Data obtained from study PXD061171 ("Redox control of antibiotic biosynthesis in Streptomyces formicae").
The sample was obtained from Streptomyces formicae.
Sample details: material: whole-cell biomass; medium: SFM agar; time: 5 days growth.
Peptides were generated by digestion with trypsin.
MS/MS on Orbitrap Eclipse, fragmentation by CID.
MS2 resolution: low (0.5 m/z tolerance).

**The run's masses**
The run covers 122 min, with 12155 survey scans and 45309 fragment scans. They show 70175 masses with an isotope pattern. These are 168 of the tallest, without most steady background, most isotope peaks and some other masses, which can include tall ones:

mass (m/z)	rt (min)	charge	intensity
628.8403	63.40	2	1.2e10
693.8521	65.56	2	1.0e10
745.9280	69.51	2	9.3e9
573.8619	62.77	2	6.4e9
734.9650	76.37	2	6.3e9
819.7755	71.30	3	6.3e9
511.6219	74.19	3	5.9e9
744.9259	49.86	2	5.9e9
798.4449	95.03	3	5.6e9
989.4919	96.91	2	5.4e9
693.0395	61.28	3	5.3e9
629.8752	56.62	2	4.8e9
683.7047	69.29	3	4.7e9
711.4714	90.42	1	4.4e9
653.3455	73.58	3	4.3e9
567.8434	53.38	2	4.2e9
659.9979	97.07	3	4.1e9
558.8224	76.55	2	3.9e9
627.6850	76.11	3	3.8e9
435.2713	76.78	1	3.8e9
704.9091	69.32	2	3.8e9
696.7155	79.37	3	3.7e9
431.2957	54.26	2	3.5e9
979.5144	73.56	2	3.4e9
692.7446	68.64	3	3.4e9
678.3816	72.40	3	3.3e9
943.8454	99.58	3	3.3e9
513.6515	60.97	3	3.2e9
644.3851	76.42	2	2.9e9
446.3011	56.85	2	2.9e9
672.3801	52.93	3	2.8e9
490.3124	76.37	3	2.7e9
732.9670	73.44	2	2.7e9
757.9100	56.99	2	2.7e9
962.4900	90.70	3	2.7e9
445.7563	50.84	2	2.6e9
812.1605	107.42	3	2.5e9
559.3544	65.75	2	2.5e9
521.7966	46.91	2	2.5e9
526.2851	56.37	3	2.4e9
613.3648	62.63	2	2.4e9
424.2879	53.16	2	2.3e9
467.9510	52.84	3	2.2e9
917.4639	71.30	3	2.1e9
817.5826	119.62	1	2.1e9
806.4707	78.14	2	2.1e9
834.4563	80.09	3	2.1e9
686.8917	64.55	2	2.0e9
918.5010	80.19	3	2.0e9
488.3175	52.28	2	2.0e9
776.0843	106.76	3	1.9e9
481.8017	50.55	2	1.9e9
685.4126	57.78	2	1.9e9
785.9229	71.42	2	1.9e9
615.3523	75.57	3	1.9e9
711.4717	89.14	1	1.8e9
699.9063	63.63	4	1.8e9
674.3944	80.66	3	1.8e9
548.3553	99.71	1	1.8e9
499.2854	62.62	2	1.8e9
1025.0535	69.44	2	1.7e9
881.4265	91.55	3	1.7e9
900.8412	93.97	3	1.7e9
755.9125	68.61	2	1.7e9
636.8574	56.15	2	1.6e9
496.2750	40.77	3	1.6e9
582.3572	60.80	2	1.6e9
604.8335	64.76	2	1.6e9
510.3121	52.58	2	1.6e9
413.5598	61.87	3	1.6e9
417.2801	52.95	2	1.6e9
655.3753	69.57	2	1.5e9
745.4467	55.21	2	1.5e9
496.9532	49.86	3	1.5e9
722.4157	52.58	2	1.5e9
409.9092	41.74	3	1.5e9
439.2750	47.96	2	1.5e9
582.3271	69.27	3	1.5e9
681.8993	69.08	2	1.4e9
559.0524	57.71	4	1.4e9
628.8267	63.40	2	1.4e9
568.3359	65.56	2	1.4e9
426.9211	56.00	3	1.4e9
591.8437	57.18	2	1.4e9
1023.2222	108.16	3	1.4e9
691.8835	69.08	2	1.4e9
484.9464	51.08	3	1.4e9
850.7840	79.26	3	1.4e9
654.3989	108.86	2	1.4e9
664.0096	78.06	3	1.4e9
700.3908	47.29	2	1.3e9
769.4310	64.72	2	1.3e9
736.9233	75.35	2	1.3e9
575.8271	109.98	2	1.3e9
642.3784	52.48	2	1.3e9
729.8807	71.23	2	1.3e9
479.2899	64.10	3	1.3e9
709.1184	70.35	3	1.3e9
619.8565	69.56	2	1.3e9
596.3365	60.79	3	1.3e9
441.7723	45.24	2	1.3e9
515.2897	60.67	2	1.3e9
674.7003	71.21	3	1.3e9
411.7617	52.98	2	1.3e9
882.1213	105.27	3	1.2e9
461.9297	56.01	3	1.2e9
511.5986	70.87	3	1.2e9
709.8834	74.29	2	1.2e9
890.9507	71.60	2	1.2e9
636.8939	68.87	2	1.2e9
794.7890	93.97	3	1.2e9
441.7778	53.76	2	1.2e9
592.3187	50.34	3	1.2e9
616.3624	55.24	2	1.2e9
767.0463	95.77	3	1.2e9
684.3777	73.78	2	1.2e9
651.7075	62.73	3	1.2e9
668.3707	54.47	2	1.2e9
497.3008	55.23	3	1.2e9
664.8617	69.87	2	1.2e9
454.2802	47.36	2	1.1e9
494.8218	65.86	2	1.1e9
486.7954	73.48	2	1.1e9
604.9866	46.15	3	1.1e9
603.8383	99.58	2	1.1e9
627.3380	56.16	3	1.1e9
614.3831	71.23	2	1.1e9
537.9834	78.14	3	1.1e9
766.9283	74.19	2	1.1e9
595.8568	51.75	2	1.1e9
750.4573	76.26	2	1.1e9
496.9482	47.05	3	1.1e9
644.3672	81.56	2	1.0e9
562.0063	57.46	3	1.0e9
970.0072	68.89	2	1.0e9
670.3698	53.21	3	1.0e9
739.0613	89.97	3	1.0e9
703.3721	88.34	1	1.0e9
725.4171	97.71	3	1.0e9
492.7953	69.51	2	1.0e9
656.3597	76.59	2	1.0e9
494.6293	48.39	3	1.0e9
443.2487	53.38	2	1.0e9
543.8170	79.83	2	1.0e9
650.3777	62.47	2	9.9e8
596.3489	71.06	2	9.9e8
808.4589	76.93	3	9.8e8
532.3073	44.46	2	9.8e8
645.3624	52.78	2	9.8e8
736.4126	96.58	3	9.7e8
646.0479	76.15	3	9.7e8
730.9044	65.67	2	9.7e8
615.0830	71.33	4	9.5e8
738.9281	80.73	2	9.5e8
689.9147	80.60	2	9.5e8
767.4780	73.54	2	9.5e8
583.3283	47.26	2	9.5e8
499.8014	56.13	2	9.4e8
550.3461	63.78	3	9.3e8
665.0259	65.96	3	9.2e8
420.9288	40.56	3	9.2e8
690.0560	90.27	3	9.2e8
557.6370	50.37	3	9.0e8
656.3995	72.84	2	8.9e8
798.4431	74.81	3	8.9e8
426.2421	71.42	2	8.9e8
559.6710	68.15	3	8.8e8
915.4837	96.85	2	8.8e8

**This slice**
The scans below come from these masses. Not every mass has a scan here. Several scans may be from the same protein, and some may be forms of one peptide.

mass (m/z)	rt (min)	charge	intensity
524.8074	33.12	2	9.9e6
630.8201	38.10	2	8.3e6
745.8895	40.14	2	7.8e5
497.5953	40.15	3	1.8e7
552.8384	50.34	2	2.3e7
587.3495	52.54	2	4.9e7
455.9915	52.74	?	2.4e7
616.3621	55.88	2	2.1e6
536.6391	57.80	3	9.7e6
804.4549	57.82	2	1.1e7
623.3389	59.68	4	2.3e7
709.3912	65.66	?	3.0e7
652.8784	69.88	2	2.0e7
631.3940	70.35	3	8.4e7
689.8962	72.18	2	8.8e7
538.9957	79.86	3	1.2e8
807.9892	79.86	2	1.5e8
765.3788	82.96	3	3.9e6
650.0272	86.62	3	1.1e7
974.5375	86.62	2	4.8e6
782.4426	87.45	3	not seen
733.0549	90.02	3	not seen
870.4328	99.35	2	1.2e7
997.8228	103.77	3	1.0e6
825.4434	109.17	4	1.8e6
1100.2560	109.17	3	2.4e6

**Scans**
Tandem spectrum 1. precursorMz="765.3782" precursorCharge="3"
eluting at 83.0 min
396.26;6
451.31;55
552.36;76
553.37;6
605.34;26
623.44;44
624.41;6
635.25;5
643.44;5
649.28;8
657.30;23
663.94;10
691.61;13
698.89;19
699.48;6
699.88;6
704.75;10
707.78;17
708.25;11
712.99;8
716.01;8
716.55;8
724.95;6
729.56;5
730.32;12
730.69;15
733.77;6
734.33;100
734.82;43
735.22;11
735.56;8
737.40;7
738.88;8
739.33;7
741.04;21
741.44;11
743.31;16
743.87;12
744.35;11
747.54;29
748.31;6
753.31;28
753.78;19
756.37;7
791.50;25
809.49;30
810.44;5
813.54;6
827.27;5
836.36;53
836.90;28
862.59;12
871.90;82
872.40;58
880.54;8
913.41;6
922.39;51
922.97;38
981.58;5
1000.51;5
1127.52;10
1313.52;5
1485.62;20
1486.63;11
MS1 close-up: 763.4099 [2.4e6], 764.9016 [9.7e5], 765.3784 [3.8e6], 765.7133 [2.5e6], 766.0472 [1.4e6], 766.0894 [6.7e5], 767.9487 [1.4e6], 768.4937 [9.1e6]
ID: (tmtpro)-ADDYDENWTAWATK(tmtpro), near certain
Annotated peaks:
y1 451.31
y2 552.36
y2 iso1 553.37
y3-H2O 605.34
y3 623.44
y3 iso1 624.41
b8++ 657.30
b9-H2O++ 698.89
b9++ 707.78
b10-H2O++ 734.33
a4 741.44
b10++ 743.31
y4-H2O 791.50
y4 809.49
y4 iso1 810.44
b11-H2O++ 827.27
b11++ 836.36
b12++ 871.90
y5 880.54
b13-H2O++ 913.41
b13++ 922.39
y6 981.58
b7 1127.52
b8 1313.52
b10 1485.62
b10 iso1 1486.63

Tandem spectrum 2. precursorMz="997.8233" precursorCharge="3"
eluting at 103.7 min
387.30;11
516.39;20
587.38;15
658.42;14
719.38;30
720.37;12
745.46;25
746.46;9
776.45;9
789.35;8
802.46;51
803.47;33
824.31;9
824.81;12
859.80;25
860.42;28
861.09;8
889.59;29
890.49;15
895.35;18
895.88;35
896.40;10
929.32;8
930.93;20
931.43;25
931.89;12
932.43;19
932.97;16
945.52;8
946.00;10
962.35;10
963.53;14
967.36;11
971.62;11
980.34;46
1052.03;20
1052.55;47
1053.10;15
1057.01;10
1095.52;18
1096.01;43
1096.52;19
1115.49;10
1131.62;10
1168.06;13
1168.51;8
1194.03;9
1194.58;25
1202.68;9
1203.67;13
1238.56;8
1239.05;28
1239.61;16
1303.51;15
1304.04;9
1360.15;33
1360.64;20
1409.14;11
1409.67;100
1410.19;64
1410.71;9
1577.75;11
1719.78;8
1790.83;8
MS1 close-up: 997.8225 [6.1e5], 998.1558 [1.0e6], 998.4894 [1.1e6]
ID: (tmtpro)-DDALGPSADDWEAAAAELSGSAAELVR, very likely
Annotated peaks:
y3 387.30
y4 516.39
y5 587.38
y6 658.42
b4 719.38
b4 iso1 720.37
y7 745.46
y7 iso1 746.46
b5 776.45
y8 802.46
y8 iso1 803.47
b13++ 824.81
b14++ 859.80
y9 889.59
y9 iso1 890.49
b15++ 895.88
b16++ 931.43
b18++ 1052.03
b19++ 1096.01
y11 1131.62
y24++ or b22-H2O++ 1194.03
y12 1202.68
b23++ 1239.05
b24++ 1303.51
b26++ 1409.67

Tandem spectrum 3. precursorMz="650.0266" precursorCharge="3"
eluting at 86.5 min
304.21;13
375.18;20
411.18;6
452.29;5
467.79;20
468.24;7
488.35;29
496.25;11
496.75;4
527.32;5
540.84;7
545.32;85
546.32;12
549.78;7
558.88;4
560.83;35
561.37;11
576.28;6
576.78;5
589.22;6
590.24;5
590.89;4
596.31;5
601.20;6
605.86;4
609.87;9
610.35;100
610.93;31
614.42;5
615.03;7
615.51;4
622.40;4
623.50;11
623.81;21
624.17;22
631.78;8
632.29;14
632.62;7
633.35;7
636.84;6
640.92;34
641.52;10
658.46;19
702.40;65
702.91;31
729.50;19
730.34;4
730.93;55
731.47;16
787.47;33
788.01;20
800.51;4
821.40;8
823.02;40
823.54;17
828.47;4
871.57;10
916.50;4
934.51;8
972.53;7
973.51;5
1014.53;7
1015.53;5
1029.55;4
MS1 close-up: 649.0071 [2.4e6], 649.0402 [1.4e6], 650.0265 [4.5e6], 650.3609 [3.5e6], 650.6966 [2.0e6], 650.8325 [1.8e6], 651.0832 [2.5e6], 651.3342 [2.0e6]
ID: (tmtpro)-GTGTEALGEVALGLAER, near certain
Annotated peaks:
y2 304.21
y3 375.18
b7++ 467.79
y4 488.35
b8++ 496.25
y5-H2O 527.32
y5 545.32
y5 iso1 546.32
b9++ 560.83
b10++ 610.35
y6 658.46
b12++ 702.40
y7 729.50
y7 iso1 730.34
b13++ 730.93
b14++ 787.47
b6 821.40
b15++ 823.02
y8 828.47
b7 934.51
y10 1014.53
y10 iso1 1015.53

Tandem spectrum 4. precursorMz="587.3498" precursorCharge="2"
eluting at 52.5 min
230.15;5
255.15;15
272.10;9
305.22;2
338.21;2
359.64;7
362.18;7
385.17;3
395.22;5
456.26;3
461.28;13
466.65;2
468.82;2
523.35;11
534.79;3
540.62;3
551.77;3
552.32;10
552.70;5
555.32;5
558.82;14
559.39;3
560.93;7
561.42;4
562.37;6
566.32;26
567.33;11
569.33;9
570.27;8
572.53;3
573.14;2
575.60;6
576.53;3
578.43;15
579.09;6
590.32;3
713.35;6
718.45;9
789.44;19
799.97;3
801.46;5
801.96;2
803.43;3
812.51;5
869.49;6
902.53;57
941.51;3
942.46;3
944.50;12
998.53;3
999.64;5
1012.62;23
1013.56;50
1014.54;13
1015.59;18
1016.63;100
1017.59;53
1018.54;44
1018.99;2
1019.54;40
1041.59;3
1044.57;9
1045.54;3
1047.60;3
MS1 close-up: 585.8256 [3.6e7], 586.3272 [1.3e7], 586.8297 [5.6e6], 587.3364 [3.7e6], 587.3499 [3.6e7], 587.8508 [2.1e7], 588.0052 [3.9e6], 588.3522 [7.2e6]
ID: (tmtpro)-GVEQALPR, near certain
Annotated peaks:
y2-NH3 255.15
y2 272.10
b1 362.18
y3 385.17
y4 456.26
b2 461.28
a3 562.37
y5-H2O 566.32
prec-H2O++ 578.43
b3 590.32
y6 713.35
b4 718.45
b5 789.44
y7 812.51
b6 902.53
b7 999.64

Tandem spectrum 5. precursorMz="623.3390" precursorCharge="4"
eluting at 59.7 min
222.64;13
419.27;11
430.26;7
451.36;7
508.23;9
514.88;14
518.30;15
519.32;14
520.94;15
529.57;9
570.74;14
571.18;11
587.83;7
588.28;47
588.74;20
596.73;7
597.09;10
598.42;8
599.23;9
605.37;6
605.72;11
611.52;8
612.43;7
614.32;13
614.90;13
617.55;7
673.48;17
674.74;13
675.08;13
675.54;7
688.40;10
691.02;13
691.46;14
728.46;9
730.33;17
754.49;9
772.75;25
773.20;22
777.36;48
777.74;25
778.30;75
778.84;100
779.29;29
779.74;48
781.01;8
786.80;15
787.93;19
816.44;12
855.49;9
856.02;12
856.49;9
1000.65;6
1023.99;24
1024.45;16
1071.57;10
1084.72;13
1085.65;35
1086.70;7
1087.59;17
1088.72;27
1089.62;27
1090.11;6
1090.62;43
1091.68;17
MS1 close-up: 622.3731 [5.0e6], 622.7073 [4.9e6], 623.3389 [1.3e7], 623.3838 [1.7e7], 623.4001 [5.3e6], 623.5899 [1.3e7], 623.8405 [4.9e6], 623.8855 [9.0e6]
ID: (tmtpro)-DK(tmtpro)YGSWNTASGVGDLRR, very likely
Annotated peaks:
y3++ 222.64
y8++ 430.26
y5-H2O 598.42
b6++ 673.48
y7-H2O 754.49
b8++ 781.01
b9++ 816.44
b14++ 1023.99
b15-H2O++ 1071.57

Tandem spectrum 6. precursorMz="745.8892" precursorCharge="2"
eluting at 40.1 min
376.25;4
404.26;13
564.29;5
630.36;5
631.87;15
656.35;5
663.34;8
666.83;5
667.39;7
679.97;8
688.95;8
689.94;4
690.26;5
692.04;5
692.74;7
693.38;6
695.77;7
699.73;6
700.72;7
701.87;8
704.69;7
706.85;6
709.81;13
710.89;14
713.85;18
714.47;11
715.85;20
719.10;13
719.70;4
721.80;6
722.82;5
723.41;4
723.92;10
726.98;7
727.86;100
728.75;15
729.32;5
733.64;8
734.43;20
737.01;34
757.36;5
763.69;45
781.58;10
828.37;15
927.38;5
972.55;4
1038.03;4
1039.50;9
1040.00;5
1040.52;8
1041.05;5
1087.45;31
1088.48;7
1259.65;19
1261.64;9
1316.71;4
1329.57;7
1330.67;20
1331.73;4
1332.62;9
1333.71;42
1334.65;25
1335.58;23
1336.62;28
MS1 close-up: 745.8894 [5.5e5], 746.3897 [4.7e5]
ID: (tmtpro)-VC(cam)VATHSAEGR, near certain
Annotated peaks:
a1 376.25
b1 404.26
b2 564.29
y6 656.35
b3 663.34
b4 734.43
prec-H2O++ 737.01
y7 757.36
y8 828.37
y9 927.38
b6 972.55
y10 1087.45
y10 iso1 1088.48
b9 1259.65
b10 1316.71

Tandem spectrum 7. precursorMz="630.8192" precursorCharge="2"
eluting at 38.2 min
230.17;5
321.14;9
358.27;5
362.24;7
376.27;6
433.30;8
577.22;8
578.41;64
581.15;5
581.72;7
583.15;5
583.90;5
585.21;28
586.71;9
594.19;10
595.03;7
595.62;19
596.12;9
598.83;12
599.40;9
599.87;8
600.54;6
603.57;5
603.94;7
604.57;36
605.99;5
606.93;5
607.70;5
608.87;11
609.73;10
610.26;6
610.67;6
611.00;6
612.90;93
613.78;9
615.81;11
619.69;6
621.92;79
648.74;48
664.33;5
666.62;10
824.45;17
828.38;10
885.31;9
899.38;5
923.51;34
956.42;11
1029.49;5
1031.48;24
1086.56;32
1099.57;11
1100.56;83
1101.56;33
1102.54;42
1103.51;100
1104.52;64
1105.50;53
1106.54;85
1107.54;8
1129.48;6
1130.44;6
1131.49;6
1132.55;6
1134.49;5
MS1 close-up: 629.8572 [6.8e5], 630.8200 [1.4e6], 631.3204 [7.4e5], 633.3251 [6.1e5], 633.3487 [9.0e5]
ID: (tmtpro)-GAGSSC(cam)VYR, very likely
Annotated peaks:
y2-NH3 321.14
b1 362.24
b2 433.30
b4 577.22
prec-H2O++ 621.92
b5 664.33
b6 824.45
y7 828.38
y8 899.38
b7 923.51
b8 1086.56

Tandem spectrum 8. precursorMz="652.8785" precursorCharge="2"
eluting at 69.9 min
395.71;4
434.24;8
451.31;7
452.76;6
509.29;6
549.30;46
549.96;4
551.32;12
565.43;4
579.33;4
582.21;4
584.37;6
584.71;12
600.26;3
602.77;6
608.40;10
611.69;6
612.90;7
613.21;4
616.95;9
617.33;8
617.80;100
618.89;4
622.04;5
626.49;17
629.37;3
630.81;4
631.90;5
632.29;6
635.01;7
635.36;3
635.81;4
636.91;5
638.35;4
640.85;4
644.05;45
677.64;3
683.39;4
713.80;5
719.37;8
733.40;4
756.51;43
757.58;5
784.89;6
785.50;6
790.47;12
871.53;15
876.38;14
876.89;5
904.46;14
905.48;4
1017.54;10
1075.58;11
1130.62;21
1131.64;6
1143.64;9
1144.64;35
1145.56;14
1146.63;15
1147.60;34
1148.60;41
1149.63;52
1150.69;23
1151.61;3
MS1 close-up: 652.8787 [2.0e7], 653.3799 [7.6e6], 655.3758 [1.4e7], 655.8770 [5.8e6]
ID: (tmtpro)-EDVAANLLR, near certain
Annotated peaks:
b1 434.24
b2 549.30
prec-H2O++ 644.05
b4 719.37
y7 756.51
y7 iso1 757.58
b5 790.47
y8 871.53
b6 904.46
b6 iso1 905.48
b7 1017.54
b8 1130.62
b8 iso1 1131.64

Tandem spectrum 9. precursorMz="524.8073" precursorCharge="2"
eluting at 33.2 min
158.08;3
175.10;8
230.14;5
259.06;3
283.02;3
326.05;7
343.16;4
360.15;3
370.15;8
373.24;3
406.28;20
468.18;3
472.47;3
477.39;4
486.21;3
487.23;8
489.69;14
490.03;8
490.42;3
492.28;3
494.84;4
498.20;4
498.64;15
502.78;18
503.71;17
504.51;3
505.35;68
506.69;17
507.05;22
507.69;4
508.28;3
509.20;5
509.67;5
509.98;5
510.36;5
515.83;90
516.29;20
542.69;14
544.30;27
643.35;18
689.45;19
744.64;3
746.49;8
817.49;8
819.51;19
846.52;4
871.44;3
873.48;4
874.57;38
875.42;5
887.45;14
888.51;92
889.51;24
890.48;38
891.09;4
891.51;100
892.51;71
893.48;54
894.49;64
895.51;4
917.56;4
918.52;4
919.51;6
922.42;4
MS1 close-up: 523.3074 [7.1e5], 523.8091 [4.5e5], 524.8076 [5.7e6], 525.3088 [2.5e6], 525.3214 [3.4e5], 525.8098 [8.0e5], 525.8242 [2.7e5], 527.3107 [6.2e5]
ID: (tmtpro)-TVPSGQR, very likely
Annotated peaks:
y1-NH3 158.08
y1 175.10
y3-NH3 343.16
y3 360.15
b1 406.28
a2 477.39
b2-H2O 487.23
b2 505.35
prec-H2O++ 515.83
y5 544.30
y6 643.35
b4 689.45
b5 746.49
a6 846.52
b6 874.57
b6 iso1 875.42

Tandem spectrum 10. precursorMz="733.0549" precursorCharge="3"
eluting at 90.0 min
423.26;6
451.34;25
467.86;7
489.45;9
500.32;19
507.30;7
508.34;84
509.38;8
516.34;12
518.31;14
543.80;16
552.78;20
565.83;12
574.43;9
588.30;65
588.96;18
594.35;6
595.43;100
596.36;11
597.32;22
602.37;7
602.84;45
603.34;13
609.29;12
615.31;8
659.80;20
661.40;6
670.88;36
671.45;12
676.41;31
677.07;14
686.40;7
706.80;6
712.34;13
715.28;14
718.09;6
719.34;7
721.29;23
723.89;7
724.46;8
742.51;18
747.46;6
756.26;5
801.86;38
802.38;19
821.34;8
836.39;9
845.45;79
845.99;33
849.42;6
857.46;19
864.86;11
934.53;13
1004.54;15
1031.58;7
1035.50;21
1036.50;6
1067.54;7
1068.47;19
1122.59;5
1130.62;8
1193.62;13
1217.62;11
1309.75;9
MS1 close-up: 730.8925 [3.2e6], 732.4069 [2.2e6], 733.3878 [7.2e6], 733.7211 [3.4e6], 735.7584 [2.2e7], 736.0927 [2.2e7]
ID: (tmtpro)-AIC(cam)GDLTSAFDFSGK(tmtpro), near certain
Annotated peaks:
y1 451.34
b2 489.45
y2 508.34
y2 iso1 509.38
b7++ 518.31
b8-H2O++ 552.78
b9-H2O++ 588.30
y3 595.43
y3 iso1 596.36
b9++ 597.32
b10++ 670.88
b11-H2O++ 719.34
y4-H2O 724.46
y4 742.51
b12++ 801.86
b5 821.34
b13-H2O++ 836.39
b13++ 845.45
y5 857.46
b6 934.53
y6 1004.54
b7 1035.50
b7 iso1 1036.50
b8 1122.59
b9 1193.62

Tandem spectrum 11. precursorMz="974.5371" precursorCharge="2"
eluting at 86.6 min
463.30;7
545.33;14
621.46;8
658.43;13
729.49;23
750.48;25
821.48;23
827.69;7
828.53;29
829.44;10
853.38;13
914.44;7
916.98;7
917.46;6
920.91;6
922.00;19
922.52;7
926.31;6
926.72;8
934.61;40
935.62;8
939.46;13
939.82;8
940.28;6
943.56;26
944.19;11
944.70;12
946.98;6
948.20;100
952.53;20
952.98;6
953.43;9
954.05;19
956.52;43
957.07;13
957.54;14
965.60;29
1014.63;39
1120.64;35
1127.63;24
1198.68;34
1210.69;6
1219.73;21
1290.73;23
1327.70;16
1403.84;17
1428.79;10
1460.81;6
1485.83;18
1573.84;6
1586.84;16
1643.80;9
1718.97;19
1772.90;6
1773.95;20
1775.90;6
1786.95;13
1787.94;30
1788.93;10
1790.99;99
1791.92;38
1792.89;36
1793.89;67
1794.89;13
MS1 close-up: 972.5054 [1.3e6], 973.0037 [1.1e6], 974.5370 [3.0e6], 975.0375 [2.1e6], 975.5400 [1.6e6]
Same neutral mass as scan 3, at another charge and at about the same time. The peaks in common include scan 3's b6, b7, y5, y6, y7, y8 and y10.
ID: (tmtpro)-GTGTEALGEVALGLAER, near certain
Annotated peaks:
b2 463.30
y5 545.33
b4 621.46
y6 658.43
y7 729.49
b5 750.48
b6 821.48
y8 828.53
y8 iso1 829.44
b7-NH3 917.46
b7 934.61
b7 iso1 935.62
y9 957.54
prec-H2O++ 965.60
y10 1014.63
b9 1120.64
y11 1127.63
y12 1198.68
b10 1219.73
b11 1290.73
y13 1327.70
b12 1403.84
y14 1428.79
b13 1460.81
y15 1485.83
b14 1573.84
y16 1586.84
b16 1773.95

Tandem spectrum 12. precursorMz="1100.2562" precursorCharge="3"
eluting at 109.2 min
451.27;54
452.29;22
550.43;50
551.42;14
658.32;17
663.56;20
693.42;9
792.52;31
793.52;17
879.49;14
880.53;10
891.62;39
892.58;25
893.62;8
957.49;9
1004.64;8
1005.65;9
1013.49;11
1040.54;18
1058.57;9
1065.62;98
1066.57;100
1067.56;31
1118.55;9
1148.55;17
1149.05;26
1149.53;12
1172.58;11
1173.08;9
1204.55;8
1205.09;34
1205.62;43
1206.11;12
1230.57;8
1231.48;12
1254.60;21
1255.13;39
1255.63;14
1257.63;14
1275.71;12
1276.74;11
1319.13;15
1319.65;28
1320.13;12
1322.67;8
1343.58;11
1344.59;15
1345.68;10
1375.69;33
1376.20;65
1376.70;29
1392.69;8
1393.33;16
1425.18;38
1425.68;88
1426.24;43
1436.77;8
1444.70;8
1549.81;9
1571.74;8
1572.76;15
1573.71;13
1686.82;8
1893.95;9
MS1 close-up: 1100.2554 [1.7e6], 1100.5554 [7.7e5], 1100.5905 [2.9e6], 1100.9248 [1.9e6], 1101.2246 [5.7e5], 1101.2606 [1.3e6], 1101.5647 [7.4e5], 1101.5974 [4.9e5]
ID: (tmtpro)-FAGIDAWPLC(cam)LDTQDTDAIVEIVK(tmtpro), very likely
Annotated peaks:
y1 451.27
y2 550.43
y2 iso1 551.42
y3 663.56
b4 693.42
y4 792.52
y4 iso1 793.52
b6 879.49
b6 iso1 880.53
y5 891.62
y5 iso1 892.58
y6 or b15++ 1004.64
b7 1065.62
b18++ 1148.55
b19++ 1205.09
b20++ 1254.60
b9-H2O 1257.63
b9 1275.71
b9 iso1 1276.74
b21++ 1319.13
b23++ 1425.18

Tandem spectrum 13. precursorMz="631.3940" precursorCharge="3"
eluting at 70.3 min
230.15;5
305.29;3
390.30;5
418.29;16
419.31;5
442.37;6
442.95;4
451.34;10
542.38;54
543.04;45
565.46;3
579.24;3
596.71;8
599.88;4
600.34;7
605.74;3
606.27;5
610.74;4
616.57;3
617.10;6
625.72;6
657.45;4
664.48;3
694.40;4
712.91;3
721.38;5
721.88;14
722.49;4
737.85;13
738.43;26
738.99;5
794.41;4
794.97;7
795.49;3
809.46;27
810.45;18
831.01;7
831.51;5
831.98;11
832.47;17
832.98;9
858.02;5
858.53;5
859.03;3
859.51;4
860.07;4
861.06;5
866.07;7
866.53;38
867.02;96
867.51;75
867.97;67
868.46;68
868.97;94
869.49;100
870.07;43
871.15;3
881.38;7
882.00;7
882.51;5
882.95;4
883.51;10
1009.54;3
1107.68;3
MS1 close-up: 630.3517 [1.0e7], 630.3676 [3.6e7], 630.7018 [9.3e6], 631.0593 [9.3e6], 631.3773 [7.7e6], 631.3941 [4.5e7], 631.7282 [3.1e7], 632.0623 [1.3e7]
ID: (tmtpro)-IFEDTVK(tmtpro)K(tmtpro), near certain
Annotated peaks:
a1 390.30
b1 418.29
b1 iso1 419.31
y1 451.34
y4++ 542.38
b2 565.46
y5++ 599.88
y6++ 664.48
b3 694.40
b7++ 721.88
y7++ 738.43
b4 809.46
y2 883.51
b6 1009.54

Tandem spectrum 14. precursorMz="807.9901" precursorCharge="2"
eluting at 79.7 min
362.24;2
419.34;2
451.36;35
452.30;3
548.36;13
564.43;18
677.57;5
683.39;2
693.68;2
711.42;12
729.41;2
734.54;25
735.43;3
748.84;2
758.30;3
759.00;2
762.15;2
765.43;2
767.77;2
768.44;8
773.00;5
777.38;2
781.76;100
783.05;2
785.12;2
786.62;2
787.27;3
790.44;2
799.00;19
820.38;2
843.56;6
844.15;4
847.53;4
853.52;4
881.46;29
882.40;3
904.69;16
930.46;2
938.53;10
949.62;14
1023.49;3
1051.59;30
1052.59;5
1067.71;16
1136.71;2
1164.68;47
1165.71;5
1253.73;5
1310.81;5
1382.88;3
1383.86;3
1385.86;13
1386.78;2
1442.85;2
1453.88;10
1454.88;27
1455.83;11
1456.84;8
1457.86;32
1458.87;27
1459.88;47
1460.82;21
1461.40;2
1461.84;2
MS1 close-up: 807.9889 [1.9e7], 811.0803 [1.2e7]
ID: (tmtpro)-GGEYGLGLIK(tmtpro), near certain
Annotated peaks:
b1 362.24
b2 419.34
y1 451.36
y1 iso1 452.30
b3 548.36
y2 564.43
y3 677.57
b4 711.42
y4 734.54
y4 iso1 735.43
b5 768.44
prec-H2O++ 799.00
y5 847.53
a6 853.52
b6 881.46
b6 iso1 882.40
y6 904.69
b7 938.53
b8 1051.59
b8 iso1 1052.59
y7 1067.71
b9 1164.68
b9 iso1 1165.71
y9 1253.73

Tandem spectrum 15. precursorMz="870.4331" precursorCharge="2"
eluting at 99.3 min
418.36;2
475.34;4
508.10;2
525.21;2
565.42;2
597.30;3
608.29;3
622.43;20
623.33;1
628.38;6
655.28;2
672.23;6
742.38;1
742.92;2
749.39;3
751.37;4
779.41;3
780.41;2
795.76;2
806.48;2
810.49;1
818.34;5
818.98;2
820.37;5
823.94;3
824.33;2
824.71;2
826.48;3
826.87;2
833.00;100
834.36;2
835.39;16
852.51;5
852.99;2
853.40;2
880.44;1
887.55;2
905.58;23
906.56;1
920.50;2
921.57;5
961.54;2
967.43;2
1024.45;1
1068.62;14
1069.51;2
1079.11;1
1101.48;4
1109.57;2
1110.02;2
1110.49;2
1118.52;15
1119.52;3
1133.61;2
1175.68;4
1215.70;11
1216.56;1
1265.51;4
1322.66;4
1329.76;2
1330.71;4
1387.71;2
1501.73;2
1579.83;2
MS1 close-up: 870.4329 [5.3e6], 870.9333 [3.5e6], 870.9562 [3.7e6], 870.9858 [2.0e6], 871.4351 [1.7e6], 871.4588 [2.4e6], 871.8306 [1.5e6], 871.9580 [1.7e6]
ID: (tmtpro)-GLFPSVYFDGNYG, near certain
Annotated peaks:
b2 475.34
y5 525.21
b3 622.43
b3 iso1 623.33
y6 672.23
y7-NH3 818.34
y7 835.39
b6 905.58
b6 iso1 906.56
b7 1068.62
b7 iso1 1069.51
y10-NH3 1101.48
y10 1118.52
y10 iso1 1119.52
b8 1215.70
b8 iso1 1216.56
y11 1265.51
b9 1330.71
b10 1387.71
b11 1501.73

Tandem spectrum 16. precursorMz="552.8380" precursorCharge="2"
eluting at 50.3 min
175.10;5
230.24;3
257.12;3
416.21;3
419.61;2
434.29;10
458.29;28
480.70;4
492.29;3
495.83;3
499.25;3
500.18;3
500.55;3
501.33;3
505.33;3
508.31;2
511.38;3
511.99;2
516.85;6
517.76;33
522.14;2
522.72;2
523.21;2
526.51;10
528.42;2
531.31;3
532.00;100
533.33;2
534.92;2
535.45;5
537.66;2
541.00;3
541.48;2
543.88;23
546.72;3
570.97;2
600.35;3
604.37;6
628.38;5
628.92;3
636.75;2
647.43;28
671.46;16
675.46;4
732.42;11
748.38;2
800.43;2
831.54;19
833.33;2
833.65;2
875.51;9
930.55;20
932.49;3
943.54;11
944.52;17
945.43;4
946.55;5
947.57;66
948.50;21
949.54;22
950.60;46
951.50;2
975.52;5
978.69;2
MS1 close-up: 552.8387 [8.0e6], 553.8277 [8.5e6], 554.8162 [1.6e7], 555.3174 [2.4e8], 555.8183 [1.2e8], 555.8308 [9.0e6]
ID: (tmtpro)-EAVAGVVR, near certain
Annotated peaks:
y1 175.10
y2-NH3 257.12
b1 434.29
b2 505.33
prec-H2O++ 543.88
y6 600.35
b3 604.37
a4 647.43
y7 671.46
b4 675.46
b5 732.42
b6 831.54
b7 930.55

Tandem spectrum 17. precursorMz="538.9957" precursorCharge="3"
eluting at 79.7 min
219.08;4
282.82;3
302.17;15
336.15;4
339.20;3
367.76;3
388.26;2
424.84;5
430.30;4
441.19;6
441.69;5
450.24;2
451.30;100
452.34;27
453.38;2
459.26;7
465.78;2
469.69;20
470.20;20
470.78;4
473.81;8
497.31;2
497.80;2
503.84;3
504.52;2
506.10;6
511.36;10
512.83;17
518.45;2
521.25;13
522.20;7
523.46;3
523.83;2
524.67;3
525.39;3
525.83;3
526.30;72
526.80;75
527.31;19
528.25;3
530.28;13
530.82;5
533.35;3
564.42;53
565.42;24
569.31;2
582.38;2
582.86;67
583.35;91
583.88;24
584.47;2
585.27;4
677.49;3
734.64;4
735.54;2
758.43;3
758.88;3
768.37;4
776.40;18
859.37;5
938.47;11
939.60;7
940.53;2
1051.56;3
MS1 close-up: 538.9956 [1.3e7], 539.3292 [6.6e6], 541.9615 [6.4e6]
Same neutral mass as scan 14, at another charge and at about the same time. Recurring here: that scan's b5, b7, b8, y1, y2, y3 and y4.
ID: (tmtpro)-GGEYGLGLIK(tmtpro), near certain
Annotated peaks:
y1 451.30
y1 iso1 452.34
b7++ 469.69
b8++ 526.30
b3-H2O 530.28
y2 564.42
y2 iso1 565.42
b9++ 582.86
y3 677.49
y4 734.64
y4 iso1 735.54
b5 768.37
b7 938.47
b7 iso1 939.60
b8 1051.56

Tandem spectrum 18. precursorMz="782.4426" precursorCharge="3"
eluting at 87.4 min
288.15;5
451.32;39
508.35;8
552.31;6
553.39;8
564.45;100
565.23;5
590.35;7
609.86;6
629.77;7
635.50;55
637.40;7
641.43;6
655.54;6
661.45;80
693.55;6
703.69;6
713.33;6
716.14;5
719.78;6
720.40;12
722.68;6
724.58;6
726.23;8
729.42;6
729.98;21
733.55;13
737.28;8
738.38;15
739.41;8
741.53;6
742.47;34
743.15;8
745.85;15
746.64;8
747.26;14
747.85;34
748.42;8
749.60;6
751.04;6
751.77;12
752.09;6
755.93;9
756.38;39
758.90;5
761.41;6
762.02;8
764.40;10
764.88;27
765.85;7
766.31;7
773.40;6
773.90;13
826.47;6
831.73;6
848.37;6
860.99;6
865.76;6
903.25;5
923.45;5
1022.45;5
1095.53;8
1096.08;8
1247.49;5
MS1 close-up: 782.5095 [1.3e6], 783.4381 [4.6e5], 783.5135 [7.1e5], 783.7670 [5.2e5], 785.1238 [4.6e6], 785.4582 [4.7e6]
ID: unassigned

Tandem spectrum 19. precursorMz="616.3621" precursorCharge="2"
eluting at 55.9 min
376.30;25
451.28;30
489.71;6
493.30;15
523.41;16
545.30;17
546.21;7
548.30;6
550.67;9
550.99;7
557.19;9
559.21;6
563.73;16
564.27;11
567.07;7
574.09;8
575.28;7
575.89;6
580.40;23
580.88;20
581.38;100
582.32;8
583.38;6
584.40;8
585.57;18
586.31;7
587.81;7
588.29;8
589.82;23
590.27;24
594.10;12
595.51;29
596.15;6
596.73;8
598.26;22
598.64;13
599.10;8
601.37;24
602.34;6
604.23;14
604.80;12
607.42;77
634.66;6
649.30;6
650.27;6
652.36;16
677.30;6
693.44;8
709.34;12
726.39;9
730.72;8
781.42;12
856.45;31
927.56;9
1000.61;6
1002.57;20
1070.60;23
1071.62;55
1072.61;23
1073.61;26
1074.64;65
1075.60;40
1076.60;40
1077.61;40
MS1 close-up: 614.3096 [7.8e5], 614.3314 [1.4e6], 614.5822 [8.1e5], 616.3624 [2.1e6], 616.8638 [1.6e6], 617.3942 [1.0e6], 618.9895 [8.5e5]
ID: none found

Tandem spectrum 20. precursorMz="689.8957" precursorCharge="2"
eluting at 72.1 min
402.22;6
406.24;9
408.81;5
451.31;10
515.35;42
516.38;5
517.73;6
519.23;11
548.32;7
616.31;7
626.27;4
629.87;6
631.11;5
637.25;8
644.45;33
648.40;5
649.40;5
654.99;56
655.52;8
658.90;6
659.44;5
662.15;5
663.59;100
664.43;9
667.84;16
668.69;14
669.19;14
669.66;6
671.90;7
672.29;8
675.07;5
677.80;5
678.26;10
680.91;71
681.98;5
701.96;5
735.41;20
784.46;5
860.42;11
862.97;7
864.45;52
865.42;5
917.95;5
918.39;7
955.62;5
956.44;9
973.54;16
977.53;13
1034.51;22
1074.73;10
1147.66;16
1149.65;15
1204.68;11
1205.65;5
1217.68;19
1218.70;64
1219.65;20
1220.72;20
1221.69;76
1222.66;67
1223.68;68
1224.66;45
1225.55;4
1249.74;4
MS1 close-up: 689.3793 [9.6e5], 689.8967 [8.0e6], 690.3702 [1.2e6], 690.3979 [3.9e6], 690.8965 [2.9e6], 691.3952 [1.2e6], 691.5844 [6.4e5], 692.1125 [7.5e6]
ID: (tmtpro)-TLSEELGIGR, near certain
Annotated peaks:
y4 402.22
b1 406.24
y5 515.35
y5 iso1 516.38
b2 519.23
y6-H2O 626.27
y6 644.45
prec-H2O++ 680.91
b4 735.41
y8 860.42
b5 864.45
b5 iso1 865.42
y9-H2O 955.62
y9-NH3 956.44
y9 973.54
b6 977.53
b7 1034.51
b8 1147.66
b9 1204.68
b9 iso1 1205.65

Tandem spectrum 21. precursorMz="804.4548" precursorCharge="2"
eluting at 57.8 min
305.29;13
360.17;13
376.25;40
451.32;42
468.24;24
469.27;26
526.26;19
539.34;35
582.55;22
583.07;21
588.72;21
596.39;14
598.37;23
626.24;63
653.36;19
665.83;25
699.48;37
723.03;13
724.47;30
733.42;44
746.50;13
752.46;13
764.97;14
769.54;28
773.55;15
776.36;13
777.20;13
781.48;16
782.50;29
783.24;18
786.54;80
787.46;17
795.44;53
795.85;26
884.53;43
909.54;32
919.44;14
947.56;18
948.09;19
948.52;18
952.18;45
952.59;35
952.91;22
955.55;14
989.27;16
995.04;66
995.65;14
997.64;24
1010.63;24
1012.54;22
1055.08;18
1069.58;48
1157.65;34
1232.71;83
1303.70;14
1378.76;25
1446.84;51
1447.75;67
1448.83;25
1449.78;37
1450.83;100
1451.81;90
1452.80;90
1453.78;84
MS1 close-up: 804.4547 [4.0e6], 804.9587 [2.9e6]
ID: (tmtpro)-AYGGAGQTFK(tmtpro), near certain
Annotated peaks:
b1 376.25
y1 451.32
b2 539.34
b3 596.39
y2 598.37
b4 653.36
y3 699.48
b5 724.47
b6 781.48
prec-H2O++ 795.44
y5 884.53
b7 909.54
y6 955.55
y7-NH3 995.65
b8 1010.63
y7 1012.54
y8 1069.58
b9 1157.65
y9 1232.71

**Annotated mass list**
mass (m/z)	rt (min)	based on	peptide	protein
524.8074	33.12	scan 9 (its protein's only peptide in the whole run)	(tmtpro)-TVPSGQR	protein-serine/threonine phosphatase (A0A291QFE6) (rests on one peptide)
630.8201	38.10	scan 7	(tmtpro)-GAGSSC(cam)VYR	Secreted protein (A0A291Q7H0)
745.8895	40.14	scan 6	(tmtpro)-VC(cam)VATHSAEGR	RecD-like DNA helicase YrrC (A0A291Q4J5)
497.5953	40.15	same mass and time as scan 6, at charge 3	(tmtpro)-VC(cam)VATHSAEGR	RecD-like DNA helicase YrrC (A0A291Q4J5)
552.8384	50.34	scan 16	(tmtpro)-EAVAGVVR	Uncharacterized protein (A0A291QEN5)
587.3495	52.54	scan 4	(tmtpro)-GVEQALPR	RecD-like DNA helicase YrrC (A0A291Q4J5)
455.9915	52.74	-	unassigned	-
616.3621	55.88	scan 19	unassigned	-
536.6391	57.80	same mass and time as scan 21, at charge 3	(tmtpro)-AYGGAGQTFK(tmtpro)	phospholipase C (A0A291QKM9)
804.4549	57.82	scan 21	(tmtpro)-AYGGAGQTFK(tmtpro)	phospholipase C (A0A291QKM9)
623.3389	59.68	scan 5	(tmtpro)-DK(tmtpro)YGSWNTASGVGDLRR	D-alanyl-D-alanine carboxypeptidase (A0A291Q8H2)
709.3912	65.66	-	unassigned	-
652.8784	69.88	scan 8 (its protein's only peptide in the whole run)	(tmtpro)-EDVAANLLR	Peptidase (A0A291Q2Y9) (rests on one peptide)
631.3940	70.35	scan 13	(tmtpro)-IFEDTVK(tmtpro)K(tmtpro)	Vanadium chloroperoxidase (A0A291Q7Z3)
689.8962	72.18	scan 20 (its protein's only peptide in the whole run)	(tmtpro)-TLSEELGIGR	ADP-ribose pyrophosphatase (A0A291QD30) (rests on one peptide)
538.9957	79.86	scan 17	(tmtpro)-GGEYGLGLIK(tmtpro)	D-alanyl-D-alanine carboxypeptidase (A0A291Q8H2)
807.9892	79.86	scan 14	(tmtpro)-GGEYGLGLIK(tmtpro)	D-alanyl-D-alanine carboxypeptidase (A0A291Q8H2)
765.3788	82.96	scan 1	(tmtpro)-ADDYDENWTAWATK(tmtpro)	Secreted protein (A0A291Q7H0)
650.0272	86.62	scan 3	(tmtpro)-GTGTEALGEVALGLAER	Uncharacterized protein (A0A291QEN5)
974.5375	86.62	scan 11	(tmtpro)-GTGTEALGEVALGLAER	Uncharacterized protein (A0A291QEN5)
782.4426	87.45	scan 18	unassigned	-
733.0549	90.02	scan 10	(tmtpro)-AIC(cam)GDLTSAFDFSGK(tmtpro)	phospholipase C (A0A291QKM9)
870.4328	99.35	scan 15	(tmtpro)-GLFPSVYFDGNYG	Vanadium chloroperoxidase (A0A291Q7Z3)
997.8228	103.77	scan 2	(tmtpro)-DDALGPSADDWEAAAAELSGSAAELVR	RecD-like DNA helicase YrrC (A0A291Q4J5)
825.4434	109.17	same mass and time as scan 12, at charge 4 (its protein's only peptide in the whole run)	(tmtpro)-FAGIDAWPLC(cam)LDTQDTDAIVEIVK(tmtpro)	NAD-dependent malic enzyme (A0ABY3X089) (rests on one peptide)
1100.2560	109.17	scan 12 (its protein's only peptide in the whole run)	(tmtpro)-FAGIDAWPLC(cam)LDTQDTDAIVEIVK(tmtpro)	NAD-dependent malic enzyme (A0ABY3X089) (rests on one peptide)

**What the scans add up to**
- Scans 1 and 7: 2 peptides of Secreted protein (KY5_2425, A0A291Q7H0). These scans cover residues 87-95 and 99-112 of its 126 residues.
- Scans 2, 4 and 6: 3 peptides of RecD-like DNA helicase YrrC (KY5_1504, A0A291Q4J5). These scans cover residues 334-360, 394-404 and 700-707 of its 734 residues.
- Scans 3, 11 and 16: 2 peptides of Uncharacterized protein (KY5_4895, A0A291QEN5). These scans cover residues 556-572 and 636-643 of its 817 residues.
- Scans 5, 14 and 17: 2 peptides of D-alanyl-D-alanine carboxypeptidase (KY5_2767c, A0A291Q8H2). These scans cover residues 60-76 and 315-324 of its 380 residues.
- Scans 10 and 21: 2 peptides of phospholipase C (KY5_7016, A0A291QKM9). These scans cover residues 439-453 and 621-630 of its 685 residues.
- Scans 13 and 15: 2 peptides of Vanadium chloroperoxidase (KY5_2585c, A0A291Q7Z3). These scans cover residues 52-59 and 118-130 of its 454 residues.